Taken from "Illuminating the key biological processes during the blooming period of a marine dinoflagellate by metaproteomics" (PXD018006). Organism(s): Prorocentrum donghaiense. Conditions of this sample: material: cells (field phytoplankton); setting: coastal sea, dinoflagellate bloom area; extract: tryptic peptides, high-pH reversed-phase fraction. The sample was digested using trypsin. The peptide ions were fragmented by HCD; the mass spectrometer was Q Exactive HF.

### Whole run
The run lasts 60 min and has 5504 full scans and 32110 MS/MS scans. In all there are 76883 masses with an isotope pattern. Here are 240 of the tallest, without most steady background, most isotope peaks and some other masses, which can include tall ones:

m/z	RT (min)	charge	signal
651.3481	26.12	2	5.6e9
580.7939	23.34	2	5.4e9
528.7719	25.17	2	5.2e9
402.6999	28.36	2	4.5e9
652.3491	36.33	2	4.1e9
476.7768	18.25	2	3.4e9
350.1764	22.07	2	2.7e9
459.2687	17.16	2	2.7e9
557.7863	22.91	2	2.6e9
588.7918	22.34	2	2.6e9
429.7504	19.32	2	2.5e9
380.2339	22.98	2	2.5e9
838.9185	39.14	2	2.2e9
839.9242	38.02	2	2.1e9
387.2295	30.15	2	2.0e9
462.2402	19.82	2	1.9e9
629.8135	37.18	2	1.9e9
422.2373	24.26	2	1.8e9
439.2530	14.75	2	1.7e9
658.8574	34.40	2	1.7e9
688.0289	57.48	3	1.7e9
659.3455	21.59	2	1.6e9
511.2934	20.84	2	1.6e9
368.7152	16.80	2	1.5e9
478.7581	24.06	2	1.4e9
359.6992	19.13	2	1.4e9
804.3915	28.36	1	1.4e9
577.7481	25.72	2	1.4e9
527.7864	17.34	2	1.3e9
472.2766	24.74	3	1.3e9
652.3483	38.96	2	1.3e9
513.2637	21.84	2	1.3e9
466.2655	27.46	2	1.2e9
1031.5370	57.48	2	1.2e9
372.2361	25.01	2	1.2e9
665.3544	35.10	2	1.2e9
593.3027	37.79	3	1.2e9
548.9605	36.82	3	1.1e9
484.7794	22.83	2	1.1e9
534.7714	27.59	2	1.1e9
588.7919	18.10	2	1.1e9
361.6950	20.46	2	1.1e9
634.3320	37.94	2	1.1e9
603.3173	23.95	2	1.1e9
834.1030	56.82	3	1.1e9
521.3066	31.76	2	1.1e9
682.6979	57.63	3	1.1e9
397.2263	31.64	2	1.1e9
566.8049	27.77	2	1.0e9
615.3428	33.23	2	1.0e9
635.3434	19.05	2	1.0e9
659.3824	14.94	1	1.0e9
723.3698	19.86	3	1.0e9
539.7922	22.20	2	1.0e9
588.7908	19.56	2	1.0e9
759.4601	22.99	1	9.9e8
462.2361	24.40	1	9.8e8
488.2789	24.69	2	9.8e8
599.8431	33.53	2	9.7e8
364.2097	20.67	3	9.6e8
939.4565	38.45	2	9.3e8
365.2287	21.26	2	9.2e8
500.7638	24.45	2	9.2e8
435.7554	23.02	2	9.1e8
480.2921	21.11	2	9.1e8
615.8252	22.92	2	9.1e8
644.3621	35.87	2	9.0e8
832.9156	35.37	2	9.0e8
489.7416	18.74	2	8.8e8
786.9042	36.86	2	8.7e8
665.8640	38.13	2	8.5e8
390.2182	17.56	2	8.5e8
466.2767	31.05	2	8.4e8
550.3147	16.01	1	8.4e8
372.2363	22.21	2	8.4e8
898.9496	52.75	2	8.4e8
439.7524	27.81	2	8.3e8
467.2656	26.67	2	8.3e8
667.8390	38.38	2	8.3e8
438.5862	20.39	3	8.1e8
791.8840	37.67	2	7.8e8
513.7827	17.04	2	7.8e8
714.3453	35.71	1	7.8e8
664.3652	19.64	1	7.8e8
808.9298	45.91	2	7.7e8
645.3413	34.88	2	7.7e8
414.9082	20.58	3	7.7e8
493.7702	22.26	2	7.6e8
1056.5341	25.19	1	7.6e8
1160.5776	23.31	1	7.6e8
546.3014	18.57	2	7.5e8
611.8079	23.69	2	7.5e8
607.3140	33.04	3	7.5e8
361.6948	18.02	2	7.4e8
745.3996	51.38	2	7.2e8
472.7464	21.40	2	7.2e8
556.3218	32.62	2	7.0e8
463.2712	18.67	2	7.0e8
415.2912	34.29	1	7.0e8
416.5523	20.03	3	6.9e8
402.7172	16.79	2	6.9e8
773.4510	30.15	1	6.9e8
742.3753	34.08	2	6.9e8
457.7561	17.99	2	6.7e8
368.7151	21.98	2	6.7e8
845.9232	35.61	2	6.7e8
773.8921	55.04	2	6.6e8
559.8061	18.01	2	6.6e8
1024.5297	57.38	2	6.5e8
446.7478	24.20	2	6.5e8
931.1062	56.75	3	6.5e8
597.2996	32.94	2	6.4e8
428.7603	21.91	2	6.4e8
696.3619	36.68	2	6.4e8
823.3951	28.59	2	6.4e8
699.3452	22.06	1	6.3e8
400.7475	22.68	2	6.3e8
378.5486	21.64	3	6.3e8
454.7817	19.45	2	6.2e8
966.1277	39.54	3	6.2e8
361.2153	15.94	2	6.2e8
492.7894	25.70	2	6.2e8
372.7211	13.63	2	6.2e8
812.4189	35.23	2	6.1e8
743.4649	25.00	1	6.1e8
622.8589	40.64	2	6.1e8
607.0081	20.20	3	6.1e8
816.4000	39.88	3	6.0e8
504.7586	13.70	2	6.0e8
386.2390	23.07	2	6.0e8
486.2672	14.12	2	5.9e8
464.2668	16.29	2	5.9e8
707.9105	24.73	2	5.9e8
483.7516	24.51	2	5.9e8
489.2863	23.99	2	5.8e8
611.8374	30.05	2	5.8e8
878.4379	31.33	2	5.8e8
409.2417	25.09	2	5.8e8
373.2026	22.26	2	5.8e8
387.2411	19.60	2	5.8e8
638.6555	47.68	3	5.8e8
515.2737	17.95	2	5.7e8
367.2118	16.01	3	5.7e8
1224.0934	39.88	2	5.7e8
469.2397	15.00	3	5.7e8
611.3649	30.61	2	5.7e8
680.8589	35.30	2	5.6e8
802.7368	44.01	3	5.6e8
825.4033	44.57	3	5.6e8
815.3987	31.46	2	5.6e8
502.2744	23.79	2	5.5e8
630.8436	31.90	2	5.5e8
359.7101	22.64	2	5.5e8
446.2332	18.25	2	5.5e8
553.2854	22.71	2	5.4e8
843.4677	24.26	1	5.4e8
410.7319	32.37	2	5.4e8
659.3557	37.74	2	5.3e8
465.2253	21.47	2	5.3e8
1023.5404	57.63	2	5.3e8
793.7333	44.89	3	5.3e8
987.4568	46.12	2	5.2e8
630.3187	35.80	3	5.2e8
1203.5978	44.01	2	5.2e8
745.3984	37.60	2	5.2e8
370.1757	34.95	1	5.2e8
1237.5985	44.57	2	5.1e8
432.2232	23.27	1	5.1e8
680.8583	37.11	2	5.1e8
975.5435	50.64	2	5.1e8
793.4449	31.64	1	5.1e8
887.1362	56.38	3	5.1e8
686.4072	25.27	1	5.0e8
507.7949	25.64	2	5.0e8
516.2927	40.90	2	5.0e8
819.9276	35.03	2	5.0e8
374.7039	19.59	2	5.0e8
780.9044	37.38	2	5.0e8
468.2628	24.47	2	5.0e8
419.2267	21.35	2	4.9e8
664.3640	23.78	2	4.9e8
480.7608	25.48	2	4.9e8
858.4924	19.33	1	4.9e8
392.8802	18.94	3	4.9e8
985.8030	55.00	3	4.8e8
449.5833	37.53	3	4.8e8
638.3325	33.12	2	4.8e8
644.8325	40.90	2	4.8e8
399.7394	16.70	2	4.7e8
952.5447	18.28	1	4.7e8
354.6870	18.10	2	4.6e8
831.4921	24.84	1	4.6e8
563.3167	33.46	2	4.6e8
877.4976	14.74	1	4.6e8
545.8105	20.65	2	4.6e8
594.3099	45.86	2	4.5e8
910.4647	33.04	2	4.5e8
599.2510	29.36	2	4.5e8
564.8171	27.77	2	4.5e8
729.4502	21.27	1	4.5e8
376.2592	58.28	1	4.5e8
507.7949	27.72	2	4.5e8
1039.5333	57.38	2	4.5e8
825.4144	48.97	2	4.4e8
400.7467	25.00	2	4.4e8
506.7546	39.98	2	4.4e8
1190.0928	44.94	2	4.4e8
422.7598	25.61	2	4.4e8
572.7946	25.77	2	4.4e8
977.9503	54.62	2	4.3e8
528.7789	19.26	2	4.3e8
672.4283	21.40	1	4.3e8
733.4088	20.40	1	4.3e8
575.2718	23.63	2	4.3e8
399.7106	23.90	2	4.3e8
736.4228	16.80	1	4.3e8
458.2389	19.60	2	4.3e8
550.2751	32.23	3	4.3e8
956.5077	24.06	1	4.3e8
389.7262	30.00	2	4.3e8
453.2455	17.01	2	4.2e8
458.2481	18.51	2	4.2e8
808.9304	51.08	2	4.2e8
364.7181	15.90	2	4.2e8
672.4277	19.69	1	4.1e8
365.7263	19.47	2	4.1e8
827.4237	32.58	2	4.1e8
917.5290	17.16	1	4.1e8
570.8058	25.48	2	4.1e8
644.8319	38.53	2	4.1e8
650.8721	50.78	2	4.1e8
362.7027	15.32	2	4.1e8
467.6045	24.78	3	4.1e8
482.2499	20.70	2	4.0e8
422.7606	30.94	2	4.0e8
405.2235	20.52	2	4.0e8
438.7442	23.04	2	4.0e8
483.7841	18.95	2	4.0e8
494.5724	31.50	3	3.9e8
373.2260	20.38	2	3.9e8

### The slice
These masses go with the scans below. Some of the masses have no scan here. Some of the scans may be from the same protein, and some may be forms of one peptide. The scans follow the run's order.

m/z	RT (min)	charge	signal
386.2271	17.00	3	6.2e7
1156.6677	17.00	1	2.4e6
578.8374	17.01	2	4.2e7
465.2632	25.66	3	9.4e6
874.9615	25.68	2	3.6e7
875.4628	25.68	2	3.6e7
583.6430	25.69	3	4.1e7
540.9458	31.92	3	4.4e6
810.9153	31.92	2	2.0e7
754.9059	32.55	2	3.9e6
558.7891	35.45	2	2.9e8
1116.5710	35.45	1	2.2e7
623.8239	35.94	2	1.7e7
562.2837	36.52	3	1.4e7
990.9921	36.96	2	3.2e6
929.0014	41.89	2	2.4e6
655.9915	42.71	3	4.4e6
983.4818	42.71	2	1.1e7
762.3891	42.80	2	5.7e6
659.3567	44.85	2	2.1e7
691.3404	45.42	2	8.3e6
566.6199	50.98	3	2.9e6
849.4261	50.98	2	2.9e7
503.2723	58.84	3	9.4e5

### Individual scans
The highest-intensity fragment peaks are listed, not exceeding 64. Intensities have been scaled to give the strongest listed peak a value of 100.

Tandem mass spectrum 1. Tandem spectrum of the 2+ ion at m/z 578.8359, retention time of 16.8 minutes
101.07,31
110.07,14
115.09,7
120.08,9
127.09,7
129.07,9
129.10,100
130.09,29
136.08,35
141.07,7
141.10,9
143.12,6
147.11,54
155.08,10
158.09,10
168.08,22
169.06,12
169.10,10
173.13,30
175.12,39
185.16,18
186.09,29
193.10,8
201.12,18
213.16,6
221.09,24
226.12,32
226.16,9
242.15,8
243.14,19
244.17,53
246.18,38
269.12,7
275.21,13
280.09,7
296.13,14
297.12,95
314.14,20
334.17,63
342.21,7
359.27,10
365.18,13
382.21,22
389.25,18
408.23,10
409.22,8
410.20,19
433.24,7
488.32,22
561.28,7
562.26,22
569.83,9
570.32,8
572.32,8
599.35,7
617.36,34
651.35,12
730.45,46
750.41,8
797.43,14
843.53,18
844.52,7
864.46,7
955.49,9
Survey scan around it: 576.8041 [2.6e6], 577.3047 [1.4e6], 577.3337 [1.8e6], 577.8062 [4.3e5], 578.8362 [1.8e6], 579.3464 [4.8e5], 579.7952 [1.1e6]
Candidate sequences:
1) QGQILEVNKK | 0.99
Protein: Vacuolar proton pump subunit B (PCOR1329_LOCUS85538, A0ABN9YG72, Prorocentrum cordatum)
Fragment matches:
| m/z | ion |
|---|---|
| 101.07 | a1 |
| 129.10 | y1-H2O |
| 130.09 | y1-NH3 |
| 147.11 | y1 |
| 158.09 | a2 |
| 168.08 | b2-H2O |
| 169.06 | b2-NH3 |
| 186.09 | b2 |
| 242.15 | int(QI) |
| 243.14 | int(NK) |
| 275.21 | y2 |
| 296.13 | b3-H2O |
| 297.12 | b3-NH3 |
| 314.14 | b3 |
| 342.21 | int(VNK) |
| 389.25 | y3 |
| 409.22 | b4-H2O |
| 410.20 | b4-NH3 |
| 488.32 | y4 |
| 569.83 | precursor-H2O++ |
| 570.32 | precursor-NH3++ |
| 599.35 | y5-H2O |
| 617.36 | y5 |
| 651.35 | b6-H2O |
| 730.45 | y6 |
| 750.41 | b7-H2O |
| 843.53 | y7 |
| 864.46 | b8-H2O |

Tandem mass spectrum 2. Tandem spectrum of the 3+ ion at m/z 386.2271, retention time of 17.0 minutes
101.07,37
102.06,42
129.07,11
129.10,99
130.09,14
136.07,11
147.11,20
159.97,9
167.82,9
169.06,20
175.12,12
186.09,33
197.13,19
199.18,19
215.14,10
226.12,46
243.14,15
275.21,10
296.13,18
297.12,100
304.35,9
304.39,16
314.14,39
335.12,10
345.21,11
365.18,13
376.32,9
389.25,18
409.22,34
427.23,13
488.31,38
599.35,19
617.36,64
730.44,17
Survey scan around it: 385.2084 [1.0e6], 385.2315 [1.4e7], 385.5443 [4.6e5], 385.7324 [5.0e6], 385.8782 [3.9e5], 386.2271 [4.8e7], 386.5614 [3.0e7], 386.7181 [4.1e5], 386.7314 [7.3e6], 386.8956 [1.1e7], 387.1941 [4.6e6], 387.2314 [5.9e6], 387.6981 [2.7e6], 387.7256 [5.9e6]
The same neutral mass as scan 1, in a different charge state and at about the same time. Recurring here: that scan's b2, b3, y1, y2, y3, y4, y5 and y6.
Candidate sequences:
1) QGQILEVNKK | 0.99
Protein: Vacuolar proton pump subunit B (PCOR1329_LOCUS85538, A0ABN9YG72, Prorocentrum cordatum)
Fragment matches:
| m/z | ion |
|---|---|
| 101.07 | a1 |
| 102.06 | imm. E |
| 129.10 | y1-H2O |
| 130.09 | y1-NH3 |
| 147.11 | y1 |
| 169.06 | b2-NH3 |
| 186.09 | b2 |
| 275.21 | y2 |
| 296.13 | b3-H2O |
| 297.12 | b3-NH3 |
| 314.14 | b3 |
| 389.25 | y3 |
| 409.22 | b4-H2O |
| 427.23 | b4 |
| 488.31 | y4 |
| 599.35 | y5-H2O |
| 617.36 | y5 |
| 730.44 | y6 |

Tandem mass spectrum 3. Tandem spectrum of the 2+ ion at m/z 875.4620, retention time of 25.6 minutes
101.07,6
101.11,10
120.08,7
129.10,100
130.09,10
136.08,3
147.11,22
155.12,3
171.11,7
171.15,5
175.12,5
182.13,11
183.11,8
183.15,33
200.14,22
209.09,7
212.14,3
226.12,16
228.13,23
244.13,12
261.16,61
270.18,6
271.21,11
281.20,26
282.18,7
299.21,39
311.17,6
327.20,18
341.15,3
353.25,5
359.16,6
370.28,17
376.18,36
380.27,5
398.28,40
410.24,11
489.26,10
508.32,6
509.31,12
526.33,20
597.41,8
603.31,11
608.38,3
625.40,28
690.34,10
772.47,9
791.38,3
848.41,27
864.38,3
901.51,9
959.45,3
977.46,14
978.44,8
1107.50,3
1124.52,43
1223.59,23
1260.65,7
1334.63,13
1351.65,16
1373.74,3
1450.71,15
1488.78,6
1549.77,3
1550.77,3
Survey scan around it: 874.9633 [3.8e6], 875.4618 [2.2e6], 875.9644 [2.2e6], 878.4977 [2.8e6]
Candidate sequences:
1) KAVVQVFEGTSNIDNK with an M+1 precursor | 0.99
Protein: Vacuolar proton pump subunit B (PCOR1329_LOCUS85538, A0ABN9YG72, Prorocentrum cordatum)
Fragment matches:
| m/z | ion |
|---|---|
| 101.07 | imm. Q |
| 101.11 | a1 |
| 120.08 | imm. F |
| 129.10 | y1-H2O |
| 130.09 | y1-NH3 |
| 147.11 | y1 |
| 171.11 | int(AV) |
| 182.13 | b2-H2O |
| 183.11 | b2-NH3 |
| 200.14 | b2 |
| 228.13 | int(VQ) |
| 244.13 | y2-NH3 |
| 261.16 | y2 |
| 270.18 | int(AVV) |
| 271.21 | a3 |
| 281.20 | b3-H2O |
| 282.18 | b3-NH3 |
| 299.21 | b3 |
| 327.20 | int(VVQ) |
| 359.16 | y3-NH3 |
| 370.28 | a4 |
| 376.18 | y3 |
| 380.27 | b4-H2O |
| 398.28 | b4 |
| 489.26 | y4 |
| 508.32 | b5-H2O |
| 509.31 | b5-NH3 |
| 526.33 | b5 |
| 597.41 | a6 |
| 603.31 | y5 |
| 608.38 | b6-NH3 |
| 625.40 | b6 |
| 690.34 | y6 |
| 772.47 | b7 |
| 791.38 | y7 |
| 848.41 | y8 |
| 901.51 | b8 |
| 959.45 | y9-H2O |
| 977.46 | y9 |
| 1107.50 | y10-NH3 |
| 1124.52 | y10 |
| 1223.59 | y11 |
| 1260.65 | b12 |
| 1334.63 | y12-NH3 |
| 1351.65 | y12 |
| 1373.74 | b13 |
| 1450.71 | y13 |
| 1488.78 | b14 |
| 1549.77 | y14 |
| 1550.77 | y14 isotope |

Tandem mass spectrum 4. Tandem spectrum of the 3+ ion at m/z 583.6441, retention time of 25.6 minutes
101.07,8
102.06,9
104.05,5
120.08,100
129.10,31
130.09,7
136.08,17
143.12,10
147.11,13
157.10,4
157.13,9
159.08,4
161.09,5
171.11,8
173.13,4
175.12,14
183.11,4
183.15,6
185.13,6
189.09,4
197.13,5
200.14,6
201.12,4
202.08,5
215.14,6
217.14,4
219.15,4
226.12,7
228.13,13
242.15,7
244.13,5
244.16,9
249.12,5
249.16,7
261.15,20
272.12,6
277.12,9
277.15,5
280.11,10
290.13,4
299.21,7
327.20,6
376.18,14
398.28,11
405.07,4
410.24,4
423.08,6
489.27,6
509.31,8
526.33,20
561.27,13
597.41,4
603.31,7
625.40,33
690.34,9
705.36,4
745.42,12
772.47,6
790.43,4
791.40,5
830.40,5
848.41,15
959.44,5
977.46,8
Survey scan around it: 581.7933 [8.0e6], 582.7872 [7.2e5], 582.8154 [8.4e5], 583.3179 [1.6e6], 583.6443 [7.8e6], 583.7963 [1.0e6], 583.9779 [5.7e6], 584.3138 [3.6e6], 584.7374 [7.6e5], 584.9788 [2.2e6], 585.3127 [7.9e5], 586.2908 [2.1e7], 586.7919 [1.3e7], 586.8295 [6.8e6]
Candidate sequences:
1) KAVVQVFEGTSNIDNK | 0.99
Protein: Vacuolar proton pump subunit B (PCOR1329_LOCUS85538, A0ABN9YG72, Prorocentrum cordatum)
Fragment matches:
| m/z | ion |
|---|---|
| 101.07 | imm. Q |
| 102.06 | imm. E |
| 120.08 | imm. F |
| 129.10 | y1-H2O |
| 130.09 | y1-NH3 |
| 143.12 | int(AV-CO) |
| 147.11 | y1 |
| 159.08 | int(GT) |
| 161.09 | int(TS-CO) |
| 171.11 | int(AV) |
| 183.11 | b2-NH3 |
| 189.09 | int(TS) |
| 200.14 | b2 |
| 202.08 | int(SN) |
| 228.13 | int(VQ) |
| 244.13 | y2-NH3 |
| 249.12 | int(FE-CO) |
| 261.15 | y2 |
| 277.12 | int(FE) |
| 299.21 | b3 |
| 327.20 | int(VVQ) |
| 376.18 | y3 |
| 398.28 | b4 |
| 489.27 | y4 |
| 509.31 | b5-NH3 |
| 526.33 | b5 |
| 597.41 | a6 |
| 603.31 | y5 |
| 625.40 | b6 |
| 690.34 | y6 |
| 772.47 | b7 |
| 830.40 | y8-H2O |
| 848.41 | y8 |
| 959.44 | y9-H2O |

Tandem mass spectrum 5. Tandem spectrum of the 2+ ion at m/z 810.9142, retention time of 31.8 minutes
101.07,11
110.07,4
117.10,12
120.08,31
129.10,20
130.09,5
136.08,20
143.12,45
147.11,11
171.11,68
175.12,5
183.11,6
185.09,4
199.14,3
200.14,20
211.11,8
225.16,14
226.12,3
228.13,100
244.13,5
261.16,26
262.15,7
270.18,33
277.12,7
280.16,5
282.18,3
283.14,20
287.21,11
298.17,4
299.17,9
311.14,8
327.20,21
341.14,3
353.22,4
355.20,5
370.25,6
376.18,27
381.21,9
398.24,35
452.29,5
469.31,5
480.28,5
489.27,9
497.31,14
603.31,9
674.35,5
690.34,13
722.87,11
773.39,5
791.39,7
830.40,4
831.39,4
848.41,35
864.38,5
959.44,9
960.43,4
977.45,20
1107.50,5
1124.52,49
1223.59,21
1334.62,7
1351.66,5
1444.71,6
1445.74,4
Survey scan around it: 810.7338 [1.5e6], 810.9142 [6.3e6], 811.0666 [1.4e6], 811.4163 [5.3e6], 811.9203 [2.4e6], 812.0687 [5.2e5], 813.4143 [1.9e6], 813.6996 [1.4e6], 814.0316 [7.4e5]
Compared with scan 4, this peptide measures about 128.10 Da lighter. The peaks in common include scan 4's y1, y2, y3, y4, y5, y6 and y8. Shifted by that mass: that scan's b3 to 171.11 (b2 here), b4 to 270.18 (b3 here), b5 to 398.24 (b4 here), b6 to 497.31 (b5 here).
Candidate sequences:
1) AVVQVFEGTSNIDNK | 0.99
Protein: Vacuolar proton pump subunit B (PCOR1329_LOCUS85538, A0ABN9YG72, Prorocentrum cordatum)
Fragment matches:
| m/z | ion |
|---|---|
| 101.07 | imm. Q |
| 120.08 | imm. F |
| 129.10 | y1-H2O |
| 130.09 | y1-NH3 |
| 143.12 | a2 |
| 147.11 | y1 |
| 171.11 | b2 |
| 199.14 | int(VV) |
| 200.14 | int(VQ-CO) |
| 228.13 | int(VQ) |
| 244.13 | y2-NH3 |
| 261.16 | y2 |
| 270.18 | b3 |
| 277.12 | int(FE) |
| 327.20 | int(VVQ) |
| 370.25 | a4 |
| 376.18 | y3 |
| 381.21 | b4-NH3 |
| 398.24 | b4 |
| 469.31 | a5 |
| 480.28 | b5-NH3 |
| 489.27 | y4 |
| 497.31 | b5 |
| 603.31 | y5 |
| 690.34 | y6 |
| 791.39 | y7 |
| 830.40 | y8-H2O |
| 831.39 | y8-NH3 |
| 848.41 | y8 |
| 959.44 | y9-H2O |
| 960.43 | y9-NH3 |
| 977.45 | y9 |
| 1107.50 | y10-NH3 |
| 1124.52 | y10 |
| 1223.59 | y11 |
| 1334.62 | y12-NH3 |
| 1351.66 | y12 |

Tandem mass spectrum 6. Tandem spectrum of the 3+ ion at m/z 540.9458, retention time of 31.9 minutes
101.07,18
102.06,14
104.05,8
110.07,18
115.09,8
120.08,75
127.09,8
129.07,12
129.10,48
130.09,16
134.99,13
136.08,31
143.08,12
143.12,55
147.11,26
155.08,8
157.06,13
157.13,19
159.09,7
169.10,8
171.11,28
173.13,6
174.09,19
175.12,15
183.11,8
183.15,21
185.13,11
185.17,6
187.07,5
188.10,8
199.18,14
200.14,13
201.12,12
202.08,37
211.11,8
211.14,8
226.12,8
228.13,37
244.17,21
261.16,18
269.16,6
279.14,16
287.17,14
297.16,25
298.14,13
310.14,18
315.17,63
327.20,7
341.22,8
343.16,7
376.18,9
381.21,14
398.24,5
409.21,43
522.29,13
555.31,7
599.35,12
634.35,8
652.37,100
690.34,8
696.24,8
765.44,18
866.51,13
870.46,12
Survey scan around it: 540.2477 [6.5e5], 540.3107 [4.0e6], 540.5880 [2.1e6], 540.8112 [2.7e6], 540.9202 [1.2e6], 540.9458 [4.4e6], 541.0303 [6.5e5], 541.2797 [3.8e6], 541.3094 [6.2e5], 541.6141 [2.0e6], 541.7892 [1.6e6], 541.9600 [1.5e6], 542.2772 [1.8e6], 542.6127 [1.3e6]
Same neutral mass as scan 5, in a different charge state and at about the same time. Recurring here: scan 5's b2, b4, y1, y2, y3 and y6.
Candidate sequences:
1) AVVQVFEGTSNIDNK | 0.90
Protein: Vacuolar proton pump subunit B (PCOR1329_LOCUS85538, A0ABN9YG72, Prorocentrum cordatum)
Fragment matches:
| m/z | ion |
|---|---|
| 101.07 | imm. Q |
| 102.06 | imm. E |
| 120.08 | imm. F |
| 129.10 | y1-H2O |
| 130.09 | y1-NH3 |
| 143.12 | a2 |
| 147.11 | y1 |
| 171.11 | b2 |
| 261.16 | y2 |
| 297.16 | int(SNI-H2O) |
| 315.17 | int(SNI) |
| 327.20 | int(VVQ) |
| 343.16 | int(NID) |
| 376.18 | y3 |
| 381.21 | b4-NH3 |
| 398.24 | b4 |
| 690.34 | y6 |

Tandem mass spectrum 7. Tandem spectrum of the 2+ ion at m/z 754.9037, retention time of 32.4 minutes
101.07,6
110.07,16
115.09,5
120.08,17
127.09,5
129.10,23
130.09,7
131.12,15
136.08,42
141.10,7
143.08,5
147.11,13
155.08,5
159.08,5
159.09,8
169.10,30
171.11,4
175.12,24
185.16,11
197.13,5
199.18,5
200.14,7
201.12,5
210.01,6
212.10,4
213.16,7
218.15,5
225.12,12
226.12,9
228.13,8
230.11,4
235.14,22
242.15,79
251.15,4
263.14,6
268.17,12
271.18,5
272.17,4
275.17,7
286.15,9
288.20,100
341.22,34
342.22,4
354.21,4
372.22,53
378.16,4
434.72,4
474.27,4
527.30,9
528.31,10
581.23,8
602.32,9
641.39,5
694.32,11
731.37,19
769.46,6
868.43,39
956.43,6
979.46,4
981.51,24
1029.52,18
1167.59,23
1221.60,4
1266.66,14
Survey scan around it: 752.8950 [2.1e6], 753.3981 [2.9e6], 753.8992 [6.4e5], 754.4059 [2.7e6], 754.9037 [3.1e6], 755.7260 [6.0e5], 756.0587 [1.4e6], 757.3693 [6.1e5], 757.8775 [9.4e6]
Candidate sequences:
1) IQVWLHEQADLR with an M+1 precursor | 0.99
Protein: Small nuclear ribonucleoprotein E (PCOR1329_LOCUS85101, A0ABN9YE81, Prorocentrum cordatum)
Fragment matches:
| m/z | ion |
|---|---|
| 101.07 | imm. Q |
| 110.07 | imm. H |
| 159.09 | imm. W |
| 175.12 | y1 |
| 200.14 | int(QV-CO) |
| 225.12 | b2-NH3 |
| 228.13 | int(QV) |
| 242.15 | b2 |
| 251.15 | int(LH) |
| 271.18 | y2-NH3 |
| 286.15 | int(VW) |
| 288.20 | y2 |
| 341.22 | b3 |
| 434.72 | y7++ |
| 474.27 | y4 |
| 527.30 | b4 |
| 602.32 | y5 |
| 731.37 | y6 |
| 868.43 | y7 |
| 981.51 | y8 |
| 1167.59 | y9 |
| 1266.66 | y10 |

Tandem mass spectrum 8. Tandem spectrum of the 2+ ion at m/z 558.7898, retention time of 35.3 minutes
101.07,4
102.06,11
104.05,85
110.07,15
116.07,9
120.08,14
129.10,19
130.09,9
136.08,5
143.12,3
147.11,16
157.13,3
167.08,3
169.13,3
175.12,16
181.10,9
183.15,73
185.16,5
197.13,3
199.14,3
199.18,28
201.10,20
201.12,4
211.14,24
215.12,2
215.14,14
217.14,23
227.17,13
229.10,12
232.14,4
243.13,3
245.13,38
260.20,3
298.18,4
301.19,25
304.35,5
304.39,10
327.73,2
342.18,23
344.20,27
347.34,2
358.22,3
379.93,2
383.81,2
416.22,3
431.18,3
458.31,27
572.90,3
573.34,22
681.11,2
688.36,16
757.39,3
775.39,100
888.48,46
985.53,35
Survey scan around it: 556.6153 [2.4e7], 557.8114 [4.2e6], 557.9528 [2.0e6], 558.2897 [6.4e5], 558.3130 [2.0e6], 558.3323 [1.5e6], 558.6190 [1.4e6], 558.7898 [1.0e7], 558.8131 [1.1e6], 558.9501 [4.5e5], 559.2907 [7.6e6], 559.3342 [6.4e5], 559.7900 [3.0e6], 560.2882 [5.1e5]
Candidate sequences:
1) MPISDDLLGR | 0.99
Protein: Vacuolar proton pump subunit B (PCOR1329_LOCUS85538, A0ABN9YG72, Prorocentrum cordatum)
Fragment matches:
| m/z | ion |
|---|---|
| 104.05 | imm. M |
| 175.12 | y1 |
| 183.15 | int(PI-CO) |
| 199.18 | int(LL-CO) |
| 201.10 | a2 |
| 201.12 | int(IS) |
| 211.14 | int(PI) |
| 215.12 | y2-NH3 |
| 227.17 | int(LL) |
| 229.10 | b2 |
| 232.14 | y2 |
| 298.18 | int(PIS) |
| 342.18 | b3 |
| 431.18 | int(ISDD) |
| 458.31 | y4 |
| 573.34 | y5 |
| 688.36 | y6 |
| 757.39 | y7-H2O |
| 775.39 | y7 |
| 888.48 | y8 |
| 985.53 | y9 |

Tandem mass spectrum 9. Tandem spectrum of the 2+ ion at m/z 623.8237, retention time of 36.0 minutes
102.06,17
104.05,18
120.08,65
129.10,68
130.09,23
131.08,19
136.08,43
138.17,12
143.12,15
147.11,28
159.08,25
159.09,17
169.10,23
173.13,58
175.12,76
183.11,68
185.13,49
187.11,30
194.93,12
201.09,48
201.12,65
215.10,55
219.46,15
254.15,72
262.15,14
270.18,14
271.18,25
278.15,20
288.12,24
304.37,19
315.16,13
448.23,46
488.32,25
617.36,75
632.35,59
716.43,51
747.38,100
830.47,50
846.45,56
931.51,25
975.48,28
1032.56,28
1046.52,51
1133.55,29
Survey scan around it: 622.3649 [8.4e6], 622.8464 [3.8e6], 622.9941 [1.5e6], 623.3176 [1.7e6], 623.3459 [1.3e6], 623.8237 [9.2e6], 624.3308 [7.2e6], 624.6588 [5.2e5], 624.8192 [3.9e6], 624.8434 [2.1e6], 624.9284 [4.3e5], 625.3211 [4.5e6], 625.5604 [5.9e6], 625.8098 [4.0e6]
Candidate sequences:
1) LSAEVDAISWR | 0.99
Protein: Uncharacterized protein (PCOR1329_LOCUS15321, A0ABN9QYS8, Prorocentrum cordatum)
Fragment matches:
| m/z | ion |
|---|---|
| 102.06 | imm. E |
| 131.08 | int(SA-CO) |
| 159.08 | int(SA) |
| 159.09 | imm. W |
| 173.13 | a2 |
| 175.12 | y1 |
| 183.11 | b2-H2O |
| 185.13 | int(AI) |
| 187.11 | int(VD-CO) |
| 201.09 | int(AE) |
| 201.12 | b2 |
| 215.10 | int(VD) |
| 254.15 | b3-H2O |
| 288.12 | int(SAE) |
| 448.23 | y3 |
| 632.35 | y5 |
| 747.38 | y6 |
| 846.45 | y7 |
| 975.48 | y8 |
| 1046.52 | y9 |
| 1133.55 | y10 |

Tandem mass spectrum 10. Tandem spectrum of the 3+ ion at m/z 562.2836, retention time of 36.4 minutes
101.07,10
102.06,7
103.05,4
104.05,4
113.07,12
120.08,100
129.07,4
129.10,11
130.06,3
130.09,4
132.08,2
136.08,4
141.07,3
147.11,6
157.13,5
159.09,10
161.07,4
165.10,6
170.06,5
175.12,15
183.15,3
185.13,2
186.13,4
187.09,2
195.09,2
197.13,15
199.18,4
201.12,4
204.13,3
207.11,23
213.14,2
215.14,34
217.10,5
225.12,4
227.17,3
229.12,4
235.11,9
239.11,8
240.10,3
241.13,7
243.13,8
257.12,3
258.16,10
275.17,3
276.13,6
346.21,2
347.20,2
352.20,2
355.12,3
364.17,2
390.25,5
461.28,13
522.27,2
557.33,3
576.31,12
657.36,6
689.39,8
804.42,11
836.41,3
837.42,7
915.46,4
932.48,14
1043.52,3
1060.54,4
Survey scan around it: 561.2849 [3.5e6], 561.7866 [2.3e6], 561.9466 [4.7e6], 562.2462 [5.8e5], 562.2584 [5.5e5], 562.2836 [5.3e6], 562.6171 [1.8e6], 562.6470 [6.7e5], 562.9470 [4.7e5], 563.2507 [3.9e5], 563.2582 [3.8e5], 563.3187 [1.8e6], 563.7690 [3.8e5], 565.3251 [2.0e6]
Candidate sequences:
1) ELFSFQQDLDASKR with an M+1 precursor | 0.99
Protein: phenylalanine--tRNA ligase (PCOR1329_LOCUS10351, A0ABN9QH69, Prorocentrum cordatum)
Fragment matches:
| m/z | ion |
|---|---|
| 101.07 | imm. Q |
| 102.06 | a1 |
| 120.08 | imm. F |
| 175.12 | y1 |
| 201.12 | int(DL-CO) |
| 207.11 | int(FS-CO) |
| 215.14 | a2 |
| 217.10 | int(FS-H2O) |
| 225.12 | b2-H2O |
| 229.12 | int(DL) |
| 235.11 | int(FS) |
| 243.13 | b2 |
| 257.12 | int(QQ) |
| 276.13 | int(FQ) |
| 390.25 | y3 |
| 461.28 | y4 |
| 576.31 | y5 |
| 689.39 | y6 |
| 804.42 | y7 |
| 915.46 | y8-NH3 |
| 932.48 | y8 |
| 1043.52 | y9-NH3 |
| 1060.54 | y9 |

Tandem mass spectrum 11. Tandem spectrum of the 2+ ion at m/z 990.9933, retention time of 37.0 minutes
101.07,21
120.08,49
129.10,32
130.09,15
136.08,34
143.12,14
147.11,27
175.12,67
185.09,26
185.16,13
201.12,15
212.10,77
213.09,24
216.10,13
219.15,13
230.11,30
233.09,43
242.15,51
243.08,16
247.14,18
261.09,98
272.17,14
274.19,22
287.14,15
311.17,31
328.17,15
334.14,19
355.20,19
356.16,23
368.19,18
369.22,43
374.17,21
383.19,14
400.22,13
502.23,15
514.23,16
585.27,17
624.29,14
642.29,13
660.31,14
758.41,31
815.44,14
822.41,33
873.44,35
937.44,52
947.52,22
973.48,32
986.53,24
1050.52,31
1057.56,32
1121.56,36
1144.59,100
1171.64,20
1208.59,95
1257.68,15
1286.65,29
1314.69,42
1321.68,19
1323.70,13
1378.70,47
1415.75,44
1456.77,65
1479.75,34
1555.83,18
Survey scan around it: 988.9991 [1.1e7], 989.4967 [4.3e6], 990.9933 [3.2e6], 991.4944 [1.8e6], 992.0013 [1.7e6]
Candidate sequences:
1) EMIQTGISAIDTM[Oxidation]NSVVR | 0.99
Protein: Vacuolar proton pump subunit B (PCOR1329_LOCUS85538, A0ABN9YG72, Prorocentrum cordatum)
Fragment matches:
| m/z | ion |
|---|---|
| 101.07 | imm. Q |
| 175.12 | y1 |
| 233.09 | a2 |
| 243.08 | b2-H2O |
| 261.09 | b2 |
| 274.19 | y2 |
| 287.14 | int(QTG) |
| 356.16 | b3-H2O |
| 374.17 | b3 |
| 400.22 | int(IQTG) |
| 502.23 | b4 |
| 585.27 | b5-H2O |
| 642.29 | b6-H2O |
| 660.31 | b6 |
| 758.41 | y7-CH4SO |
| 822.41 | y7 |
| 873.44 | y8-CH4SO |
| 937.44 | y8 |
| 986.53 | y9-CH4SO |
| 1050.52 | y9 |
| 1057.56 | y10-CH4SO |
| 1121.56 | y10 |
| 1144.59 | y11-CH4SO |
| 1208.59 | y11 |
| 1257.68 | y12-CH4SO |
| 1314.69 | y13-CH4SO |
| 1321.68 | y12 |
| 1378.70 | y13 |
| 1415.75 | y14-CH4SO |
| 1479.75 | y14 |

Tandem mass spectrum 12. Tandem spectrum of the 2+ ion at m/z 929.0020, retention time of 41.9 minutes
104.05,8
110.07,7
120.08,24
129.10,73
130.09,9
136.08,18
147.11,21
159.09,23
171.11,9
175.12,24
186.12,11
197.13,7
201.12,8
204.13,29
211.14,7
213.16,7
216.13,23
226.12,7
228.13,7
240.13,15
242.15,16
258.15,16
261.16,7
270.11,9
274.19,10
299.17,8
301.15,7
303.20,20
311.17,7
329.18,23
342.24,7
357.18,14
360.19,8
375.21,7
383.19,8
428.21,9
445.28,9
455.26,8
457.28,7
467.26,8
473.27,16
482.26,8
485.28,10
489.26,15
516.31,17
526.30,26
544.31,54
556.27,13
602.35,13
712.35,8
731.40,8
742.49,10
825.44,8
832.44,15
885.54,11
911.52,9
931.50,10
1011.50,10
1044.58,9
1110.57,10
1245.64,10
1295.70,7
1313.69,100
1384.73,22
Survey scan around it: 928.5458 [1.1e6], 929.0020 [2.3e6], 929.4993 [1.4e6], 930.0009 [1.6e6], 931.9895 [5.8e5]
Candidate sequences: unassigned

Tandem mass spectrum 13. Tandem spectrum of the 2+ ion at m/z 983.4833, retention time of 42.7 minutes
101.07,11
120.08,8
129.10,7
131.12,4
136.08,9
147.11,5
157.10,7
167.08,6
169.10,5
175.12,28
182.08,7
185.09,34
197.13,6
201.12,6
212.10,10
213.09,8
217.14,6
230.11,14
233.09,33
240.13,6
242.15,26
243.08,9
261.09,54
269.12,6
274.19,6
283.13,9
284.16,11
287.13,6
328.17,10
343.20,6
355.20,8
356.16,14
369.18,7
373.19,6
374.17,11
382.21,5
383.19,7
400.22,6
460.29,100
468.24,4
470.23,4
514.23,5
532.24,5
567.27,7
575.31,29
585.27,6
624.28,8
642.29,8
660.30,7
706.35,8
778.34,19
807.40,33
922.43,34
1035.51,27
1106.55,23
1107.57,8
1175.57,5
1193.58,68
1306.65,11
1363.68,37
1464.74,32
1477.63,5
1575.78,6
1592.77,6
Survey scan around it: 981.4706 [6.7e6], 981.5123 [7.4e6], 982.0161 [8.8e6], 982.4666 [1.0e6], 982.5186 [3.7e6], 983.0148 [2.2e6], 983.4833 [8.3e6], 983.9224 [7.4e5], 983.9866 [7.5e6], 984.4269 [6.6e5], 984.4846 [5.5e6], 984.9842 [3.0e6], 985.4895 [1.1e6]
Against scan 11, the neutral mass is about 15.02 Da lighter. Shared peaks include that scan's b2, b3, b6, y1 and y2. Shifted by that mass: scan 11's y7 to 807.40, y8 to 922.43, y9 to 1035.51, y10 to 1106.55, y11 to 1193.58.
Candidate sequences:
1) EMIQTGISAIDTMN[Deamidated]SVVR | 0.99
Protein: Vacuolar proton pump subunit B (PCOR1329_LOCUS85538, A0ABN9YG72, Prorocentrum cordatum)
Fragment matches:
| m/z | ion |
|---|---|
| 101.07 | imm. Q |
| 175.12 | y1 |
| 201.12 | int(IS) |
| 212.10 | int(QT-H2O) |
| 230.11 | int(QT) |
| 233.09 | a2 |
| 242.15 | int(IQ) |
| 243.08 | b2-H2O |
| 261.09 | b2 |
| 274.19 | y2 |
| 287.13 | int(QTG) |
| 343.20 | int(IQT) |
| 356.16 | b3-H2O |
| 373.19 | int(MIQ) |
| 374.17 | b3 |
| 400.22 | int(IQTG) |
| 460.29 | y4 |
| 575.31 | y5 |
| 585.27 | b5-H2O |
| 642.29 | b6-H2O |
| 660.30 | b6 |
| 706.35 | y6 |
| 807.40 | y7 |
| 922.43 | y8 |
| 1035.51 | y9 |
| 1106.55 | y10 |
| 1175.57 | y11-H2O |
| 1193.58 | y11 |
| 1306.65 | y12 |
| 1363.68 | y13 |
| 1464.74 | y14 |
| 1575.78 | y15-NH3 |

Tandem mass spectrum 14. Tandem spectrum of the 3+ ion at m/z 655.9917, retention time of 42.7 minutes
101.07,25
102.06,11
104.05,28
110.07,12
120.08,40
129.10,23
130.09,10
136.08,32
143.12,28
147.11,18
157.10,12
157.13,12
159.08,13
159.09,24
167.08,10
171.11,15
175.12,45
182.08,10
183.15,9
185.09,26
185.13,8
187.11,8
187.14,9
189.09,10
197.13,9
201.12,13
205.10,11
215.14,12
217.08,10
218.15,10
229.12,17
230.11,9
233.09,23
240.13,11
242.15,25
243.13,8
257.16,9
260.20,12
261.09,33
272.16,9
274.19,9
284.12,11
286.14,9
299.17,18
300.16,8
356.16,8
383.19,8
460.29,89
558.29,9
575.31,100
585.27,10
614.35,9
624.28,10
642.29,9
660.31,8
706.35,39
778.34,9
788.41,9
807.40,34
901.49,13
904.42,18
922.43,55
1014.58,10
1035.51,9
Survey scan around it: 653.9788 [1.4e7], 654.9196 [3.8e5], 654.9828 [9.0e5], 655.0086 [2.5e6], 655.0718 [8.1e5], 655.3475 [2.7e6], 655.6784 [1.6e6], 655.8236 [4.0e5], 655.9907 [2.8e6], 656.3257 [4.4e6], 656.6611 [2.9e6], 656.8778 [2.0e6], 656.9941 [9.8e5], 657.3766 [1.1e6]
Same neutral mass as scan 13, at another charge and at about the same time. Recurring here: scan 13's y1, y2, y4, y5, y6, y7, y8 and y9.
Candidate sequences:
1) EMIQTGISAIDTMN[Deamidated]SVVR | 0.99
Protein: Vacuolar proton pump subunit B (PCOR1329_LOCUS85538, A0ABN9YG72, Prorocentrum cordatum)
Fragment matches:
| m/z | ion |
|---|---|
| 101.07 | imm. Q |
| 102.06 | a1 |
| 104.05 | imm. M |
| 143.12 | int(GI-CO) |
| 157.13 | int(AI-CO) |
| 159.08 | int(TG) |
| 171.11 | int(GI) |
| 175.12 | y1 |
| 185.13 | int(AI) |
| 187.11 | int(SV) |
| 189.09 | int(DT-CO) |
| 201.12 | int(IS) |
| 217.08 | int(DT) |
| 229.12 | int(ID) |
| 230.11 | int(QT) |
| 233.09 | a2 |
| 242.15 | int(IQ) |
| 257.16 | y2-NH3 |
| 261.09 | b2 |
| 274.19 | y2 |
| 300.16 | int(AID) |
| 356.16 | b3-H2O |
| 460.29 | y4 |
| 558.29 | y5-NH3 |
| 575.31 | y5 |
| 585.27 | b5-H2O |
| 642.29 | b6-H2O |
| 706.35 | y6 |
| 807.40 | y7 |
| 904.42 | y8-H2O |
| 922.43 | y8 |
| 1035.51 | y9 |

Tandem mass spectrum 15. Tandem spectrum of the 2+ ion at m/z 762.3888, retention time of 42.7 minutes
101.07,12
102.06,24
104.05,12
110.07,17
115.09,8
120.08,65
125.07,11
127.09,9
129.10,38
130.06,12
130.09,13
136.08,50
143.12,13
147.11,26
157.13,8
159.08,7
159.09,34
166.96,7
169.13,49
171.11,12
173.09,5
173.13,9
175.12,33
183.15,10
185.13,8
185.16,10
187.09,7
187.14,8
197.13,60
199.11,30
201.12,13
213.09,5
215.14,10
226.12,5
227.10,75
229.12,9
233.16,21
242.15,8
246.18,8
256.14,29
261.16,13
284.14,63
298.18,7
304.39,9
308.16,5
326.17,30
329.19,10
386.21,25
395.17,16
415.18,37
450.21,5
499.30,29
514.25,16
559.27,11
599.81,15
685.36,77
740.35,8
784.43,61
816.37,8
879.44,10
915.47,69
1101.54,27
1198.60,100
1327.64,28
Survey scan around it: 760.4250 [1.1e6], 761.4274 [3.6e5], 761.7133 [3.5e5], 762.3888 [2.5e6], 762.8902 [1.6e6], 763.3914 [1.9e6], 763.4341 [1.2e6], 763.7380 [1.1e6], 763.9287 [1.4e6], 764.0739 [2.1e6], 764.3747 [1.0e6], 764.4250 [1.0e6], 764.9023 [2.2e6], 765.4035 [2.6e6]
Candidate sequences:
1) VPEPWMVGELGPGR | 0.99
Protein: protein-ribulosamine 3-kinase (PCOR1329_LOCUS5845, A0ABN9PX19, Prorocentrum cordatum)
Fragment matches:
| m/z | ion |
|---|---|
| 102.06 | imm. E |
| 104.05 | imm. M |
| 143.12 | int(LG-CO) |
| 159.09 | imm. W |
| 169.13 | a2 |
| 171.11 | int(LG) |
| 175.12 | y1 |
| 197.13 | b2 |
| 199.11 | int(PE-CO) |
| 227.10 | int(PE) |
| 256.14 | int(PW-CO) |
| 284.14 | int(PW) |
| 298.18 | a3 |
| 308.16 | b3-H2O |
| 326.17 | b3 |
| 329.19 | y3 |
| 386.21 | y4 |
| 415.18 | int(PWM) |
| 499.30 | y5 |
| 514.25 | int(PWMV) |
| 599.81 | y11++ |
| 685.36 | y7 |
| 740.35 | b6 |
| 784.43 | y8 |
| 915.47 | y9 |
| 1101.54 | y10 |
| 1198.60 | y11 |
| 1327.64 | y12 |

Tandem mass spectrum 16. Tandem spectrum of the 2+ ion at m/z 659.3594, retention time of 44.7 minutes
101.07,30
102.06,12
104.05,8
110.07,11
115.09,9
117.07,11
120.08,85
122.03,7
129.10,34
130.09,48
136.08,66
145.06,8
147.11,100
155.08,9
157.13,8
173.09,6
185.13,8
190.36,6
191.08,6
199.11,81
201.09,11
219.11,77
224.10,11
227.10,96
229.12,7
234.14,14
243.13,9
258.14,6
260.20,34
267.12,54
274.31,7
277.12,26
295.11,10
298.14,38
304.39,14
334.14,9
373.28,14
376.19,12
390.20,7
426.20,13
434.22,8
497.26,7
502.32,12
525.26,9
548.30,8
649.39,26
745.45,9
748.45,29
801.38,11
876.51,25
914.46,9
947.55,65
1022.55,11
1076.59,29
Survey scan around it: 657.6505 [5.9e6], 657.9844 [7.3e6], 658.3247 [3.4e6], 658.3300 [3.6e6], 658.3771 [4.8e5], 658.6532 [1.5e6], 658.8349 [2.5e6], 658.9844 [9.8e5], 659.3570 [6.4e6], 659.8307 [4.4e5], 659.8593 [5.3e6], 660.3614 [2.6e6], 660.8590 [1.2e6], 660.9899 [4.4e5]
Candidate sequences: not identified

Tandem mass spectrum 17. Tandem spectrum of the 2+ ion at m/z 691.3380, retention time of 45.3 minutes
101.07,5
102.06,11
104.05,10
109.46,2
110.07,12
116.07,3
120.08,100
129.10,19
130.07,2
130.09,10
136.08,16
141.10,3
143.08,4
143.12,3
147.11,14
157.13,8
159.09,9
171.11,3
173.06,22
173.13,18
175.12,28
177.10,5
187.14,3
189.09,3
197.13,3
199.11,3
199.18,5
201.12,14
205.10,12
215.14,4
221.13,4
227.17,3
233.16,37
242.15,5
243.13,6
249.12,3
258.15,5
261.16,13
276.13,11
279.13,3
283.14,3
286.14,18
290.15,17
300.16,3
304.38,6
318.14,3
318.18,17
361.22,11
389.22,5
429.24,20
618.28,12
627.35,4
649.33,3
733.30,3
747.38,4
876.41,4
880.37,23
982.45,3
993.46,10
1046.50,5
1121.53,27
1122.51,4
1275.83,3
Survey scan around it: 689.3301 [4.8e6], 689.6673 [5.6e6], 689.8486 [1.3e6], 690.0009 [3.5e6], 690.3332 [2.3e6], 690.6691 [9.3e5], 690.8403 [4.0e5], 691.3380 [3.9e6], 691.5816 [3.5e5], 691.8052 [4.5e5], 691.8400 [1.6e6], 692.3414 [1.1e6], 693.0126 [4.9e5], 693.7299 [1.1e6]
Candidate sequences:
1) LFGAIFDNVDDR | 0.99
Protein: CID domain-containing protein (PCOR1329_LOCUS5401, A0ABN9PRU0, Prorocentrum cordatum)
Fragment matches:
| m/z | ion |
|---|---|
| 120.08 | imm. F |
| 175.12 | y1 |
| 177.10 | int(FG-CO) |
| 205.10 | int(FG) |
| 233.16 | a2 |
| 242.15 | int(GAI) |
| 261.16 | b2 |
| 276.13 | int(FGA) |
| 290.15 | y2 |
| 318.18 | b3 |
| 361.22 | a4 |
| 389.22 | b4 |
| 618.28 | y5 |
| 733.30 | y6 |
| 880.37 | y7 |
| 993.46 | y8 |
| 1046.50 | y9-H2O |
| 1121.53 | y10 |

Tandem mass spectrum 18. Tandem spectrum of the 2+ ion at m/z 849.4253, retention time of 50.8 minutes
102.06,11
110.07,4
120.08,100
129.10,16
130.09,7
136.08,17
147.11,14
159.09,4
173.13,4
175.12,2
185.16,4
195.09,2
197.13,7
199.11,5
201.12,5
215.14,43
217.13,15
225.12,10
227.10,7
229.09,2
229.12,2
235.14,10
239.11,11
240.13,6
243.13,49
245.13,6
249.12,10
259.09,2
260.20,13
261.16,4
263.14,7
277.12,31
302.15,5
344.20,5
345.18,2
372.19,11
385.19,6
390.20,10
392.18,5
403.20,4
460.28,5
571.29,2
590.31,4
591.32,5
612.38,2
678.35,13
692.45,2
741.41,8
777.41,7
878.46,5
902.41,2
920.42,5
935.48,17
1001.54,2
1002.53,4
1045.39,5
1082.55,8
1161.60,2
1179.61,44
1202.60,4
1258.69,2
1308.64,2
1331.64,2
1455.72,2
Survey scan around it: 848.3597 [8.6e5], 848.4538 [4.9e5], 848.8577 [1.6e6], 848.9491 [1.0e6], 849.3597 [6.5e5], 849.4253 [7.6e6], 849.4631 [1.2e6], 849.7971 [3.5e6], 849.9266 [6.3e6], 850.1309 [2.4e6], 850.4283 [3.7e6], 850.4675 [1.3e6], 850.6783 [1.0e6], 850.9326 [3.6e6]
Candidate sequences:
1) ELFEPFGTVSMAEIK | 0.99
Protein: RRM domain-containing protein (PCOR1329_LOCUS2930, A0ABN9PKU2, Prorocentrum cordatum)
Fragment matches:
| m/z | ion |
|---|---|
| 102.06 | a1 |
| 120.08 | imm. F |
| 129.10 | y1-H2O |
| 130.09 | y1-NH3 |
| 147.11 | y1 |
| 173.13 | int(TV-CO) |
| 199.11 | int(EP-CO) |
| 201.12 | int(TV) |
| 215.14 | a2 |
| 217.13 | int(PF-CO) |
| 225.12 | b2-H2O |
| 227.10 | int(EP) |
| 243.13 | b2 |
| 245.13 | int(PF) |
| 249.12 | int(FE-CO) |
| 260.20 | y2 |
| 261.16 | int(LF) |
| 277.12 | int(FE) |
| 302.15 | int(PFG) |
| 372.19 | b3-H2O |
| 390.20 | b3 |
| 403.20 | int(PFGT) |
| 460.28 | y4 |
| 590.31 | y11++ |
| 591.32 | y5 |
| 678.35 | y6 |
| 777.41 | y7 |
| 878.46 | y8 |
| 935.48 | y9 |
| 1082.55 | y10 |
| 1161.60 | y11-H2O |
| 1179.61 | y11 |
| 1308.64 | y12 |
| 1455.72 | y13 |

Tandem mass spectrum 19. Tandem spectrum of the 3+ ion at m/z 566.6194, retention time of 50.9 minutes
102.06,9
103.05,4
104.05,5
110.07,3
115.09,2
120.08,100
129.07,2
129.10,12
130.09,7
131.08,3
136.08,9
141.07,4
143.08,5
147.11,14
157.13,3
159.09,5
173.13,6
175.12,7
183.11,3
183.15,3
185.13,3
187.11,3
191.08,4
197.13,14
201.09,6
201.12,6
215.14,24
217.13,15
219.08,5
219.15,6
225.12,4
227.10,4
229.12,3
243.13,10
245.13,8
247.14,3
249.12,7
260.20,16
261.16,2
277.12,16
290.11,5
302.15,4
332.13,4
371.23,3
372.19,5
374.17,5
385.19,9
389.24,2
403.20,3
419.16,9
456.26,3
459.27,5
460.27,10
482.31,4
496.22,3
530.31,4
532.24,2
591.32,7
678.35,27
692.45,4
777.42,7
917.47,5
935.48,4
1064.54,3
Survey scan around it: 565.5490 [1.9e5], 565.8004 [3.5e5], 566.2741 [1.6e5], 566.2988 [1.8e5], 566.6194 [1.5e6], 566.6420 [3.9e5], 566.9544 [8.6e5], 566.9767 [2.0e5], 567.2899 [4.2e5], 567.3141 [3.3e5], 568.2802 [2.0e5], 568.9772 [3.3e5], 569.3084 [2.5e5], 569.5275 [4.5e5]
Same neutral mass as scan 18, at another charge and at about the same time. Recurring here: that scan's b2, y1, y2, y4, y5, y6, y7 and y9.
Candidate sequences:
1) ELFEPFGTVSMAEIK | 0.99
Protein: RRM domain-containing protein (PCOR1329_LOCUS2930, A0ABN9PKU2, Prorocentrum cordatum)
Fragment matches:
| m/z | ion |
|---|---|
| 102.06 | a1 |
| 104.05 | imm. M |
| 120.08 | imm. F |
| 129.10 | y1-H2O |
| 130.09 | y1-NH3 |
| 147.11 | y1 |
| 173.13 | int(TV-CO) |
| 183.11 | int(TV-H2O) |
| 187.11 | int(VS) |
| 191.08 | int(SM-CO) |
| 201.09 | int(AE) |
| 201.12 | int(TV) |
| 215.14 | a2 |
| 217.13 | int(PF-CO) |
| 219.08 | int(SM) |
| 225.12 | b2-H2O |
| 227.10 | int(EP) |
| 243.13 | b2 |
| 245.13 | int(PF) |
| 249.12 | int(FE-CO) |
| 260.20 | y2 |
| 261.16 | int(LF) |
| 277.12 | int(FE) |
| 290.11 | int(SMA) |
| 302.15 | int(PFG) |
| 332.13 | int(MAE) |
| 371.23 | y3-H2O |
| 372.19 | b3-H2O |
| 374.17 | int(FEP) |
| 389.24 | y3 |
| 403.20 | int(PFGT) |
| 419.16 | int(SMAE) |
| 460.27 | y4 |
| 591.32 | y5 |
| 678.35 | y6 |
| 777.42 | y7 |
| 917.47 | y9-H2O |
| 935.48 | y9 |
| 1064.54 | y10-H2O |

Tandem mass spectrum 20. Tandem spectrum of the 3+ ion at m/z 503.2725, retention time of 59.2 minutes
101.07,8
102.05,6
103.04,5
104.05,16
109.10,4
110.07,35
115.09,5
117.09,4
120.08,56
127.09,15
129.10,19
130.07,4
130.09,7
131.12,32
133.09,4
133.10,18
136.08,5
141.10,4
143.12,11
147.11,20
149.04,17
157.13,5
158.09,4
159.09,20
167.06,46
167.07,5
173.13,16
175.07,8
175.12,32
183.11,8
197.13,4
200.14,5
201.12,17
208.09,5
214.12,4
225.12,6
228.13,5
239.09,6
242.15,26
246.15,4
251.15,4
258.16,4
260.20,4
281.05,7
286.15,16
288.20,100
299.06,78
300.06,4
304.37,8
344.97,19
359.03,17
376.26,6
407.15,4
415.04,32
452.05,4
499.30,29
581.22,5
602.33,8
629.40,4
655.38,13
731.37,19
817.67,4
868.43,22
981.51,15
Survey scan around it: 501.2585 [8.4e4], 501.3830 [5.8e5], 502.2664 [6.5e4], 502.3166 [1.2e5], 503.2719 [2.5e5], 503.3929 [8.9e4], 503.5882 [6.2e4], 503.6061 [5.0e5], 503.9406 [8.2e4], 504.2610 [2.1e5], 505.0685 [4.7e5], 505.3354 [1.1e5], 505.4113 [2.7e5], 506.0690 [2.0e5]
Candidate sequences:
1) IQVWLHEQADLR | 0.99
Protein: Small nuclear ribonucleoprotein E (PCOR1329_LOCUS85101, A0ABN9YE81, Prorocentrum cordatum)
Fragment matches:
| m/z | ion |
|---|---|
| 101.07 | imm. Q |
| 102.05 | imm. E |
| 110.07 | imm. H |
| 158.09 | y1-NH3 |
| 159.09 | imm. W |
| 175.12 | y1 |
| 225.12 | b2-NH3 |
| 242.15 | b2 |
| 288.20 | y2 |
| 602.33 | y5 |
| 731.37 | y6 |
| 868.43 | y7 |
| 981.51 | y8 |

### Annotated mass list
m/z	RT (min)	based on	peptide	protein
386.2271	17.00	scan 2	QGQILEVNKK	Vacuolar proton pump subunit B (A0ABN9YG72)
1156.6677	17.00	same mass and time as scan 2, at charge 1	QGQILEVNKK	Vacuolar proton pump subunit B (A0ABN9YG72)
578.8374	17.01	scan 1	QGQILEVNKK	Vacuolar proton pump subunit B (A0ABN9YG72)
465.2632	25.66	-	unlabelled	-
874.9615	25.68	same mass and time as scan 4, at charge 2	KAVVQVFEGTSNIDNK	Vacuolar proton pump subunit B (A0ABN9YG72)
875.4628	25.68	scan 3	KAVVQVFEGTSNIDNK with an M+1 precursor	Vacuolar proton pump subunit B (A0ABN9YG72)
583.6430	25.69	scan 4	KAVVQVFEGTSNIDNK	Vacuolar proton pump subunit B (A0ABN9YG72)
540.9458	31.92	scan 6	AVVQVFEGTSNIDNK	Vacuolar proton pump subunit B (A0ABN9YG72)
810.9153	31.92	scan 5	AVVQVFEGTSNIDNK	Vacuolar proton pump subunit B (A0ABN9YG72)
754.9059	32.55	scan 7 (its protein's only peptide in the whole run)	IQVWLHEQADLR with an M+1 precursor	Small nuclear ribonucleoprotein E (A0ABN9YE81) (rests on one peptide)
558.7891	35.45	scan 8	MPISDDLLGR	Vacuolar proton pump subunit B (A0ABN9YG72)
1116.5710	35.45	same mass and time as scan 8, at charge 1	MPISDDLLGR	Vacuolar proton pump subunit B (A0ABN9YG72)
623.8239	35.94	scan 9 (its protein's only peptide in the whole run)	LSAEVDAISWR	Uncharacterized protein (A0ABN9QYS8) (rests on one peptide)
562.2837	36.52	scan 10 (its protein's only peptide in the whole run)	ELFSFQQDLDASKR with an M+1 precursor	phenylalanine--tRNA ligase (A0ABN9QH69) (rests on one peptide)
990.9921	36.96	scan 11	EMIQTGISAIDTM[Oxidation]NSVVR	Vacuolar proton pump subunit B (A0ABN9YG72)
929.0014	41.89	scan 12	unlabelled	-
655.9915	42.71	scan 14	EMIQTGISAIDTMN[Deamidated]SVVR	Vacuolar proton pump subunit B (A0ABN9YG72)
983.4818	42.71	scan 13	EMIQTGISAIDTMN[Deamidated]SVVR	Vacuolar proton pump subunit B (A0ABN9YG72)
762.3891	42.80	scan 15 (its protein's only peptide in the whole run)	VPEPWMVGELGPGR	protein-ribulosamine 3-kinase (A0ABN9PX19) (rests on one peptide)
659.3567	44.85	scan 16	unlabelled	-
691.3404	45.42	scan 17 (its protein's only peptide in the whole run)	LFGAIFDNVDDR	CID domain-containing protein (A0ABN9PRU0) (rests on one peptide)
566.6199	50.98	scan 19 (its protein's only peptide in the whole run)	ELFEPFGTVSMAEIK	RRM domain-containing protein (A0ABN9PKU2) (rests on one peptide)
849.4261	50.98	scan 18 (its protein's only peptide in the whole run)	ELFEPFGTVSMAEIK	RRM domain-containing protein (A0ABN9PKU2) (rests on one peptide)
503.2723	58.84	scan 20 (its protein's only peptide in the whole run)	IQVWLHEQADLR	Small nuclear ribonucleoprotein E (A0ABN9YE81) (rests on one peptide)

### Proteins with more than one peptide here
- Scans 1, 2, 3, 4, 5, 6, 8, 11, 13 and 14: 5 peptides of Vacuolar proton pump subunit B (PCOR1329_LOCUS85538, A0ABN9YG72, Prorocentrum cordatum). These scans cover residues 58-83, 96-105 and 143-160 of its 493 residues.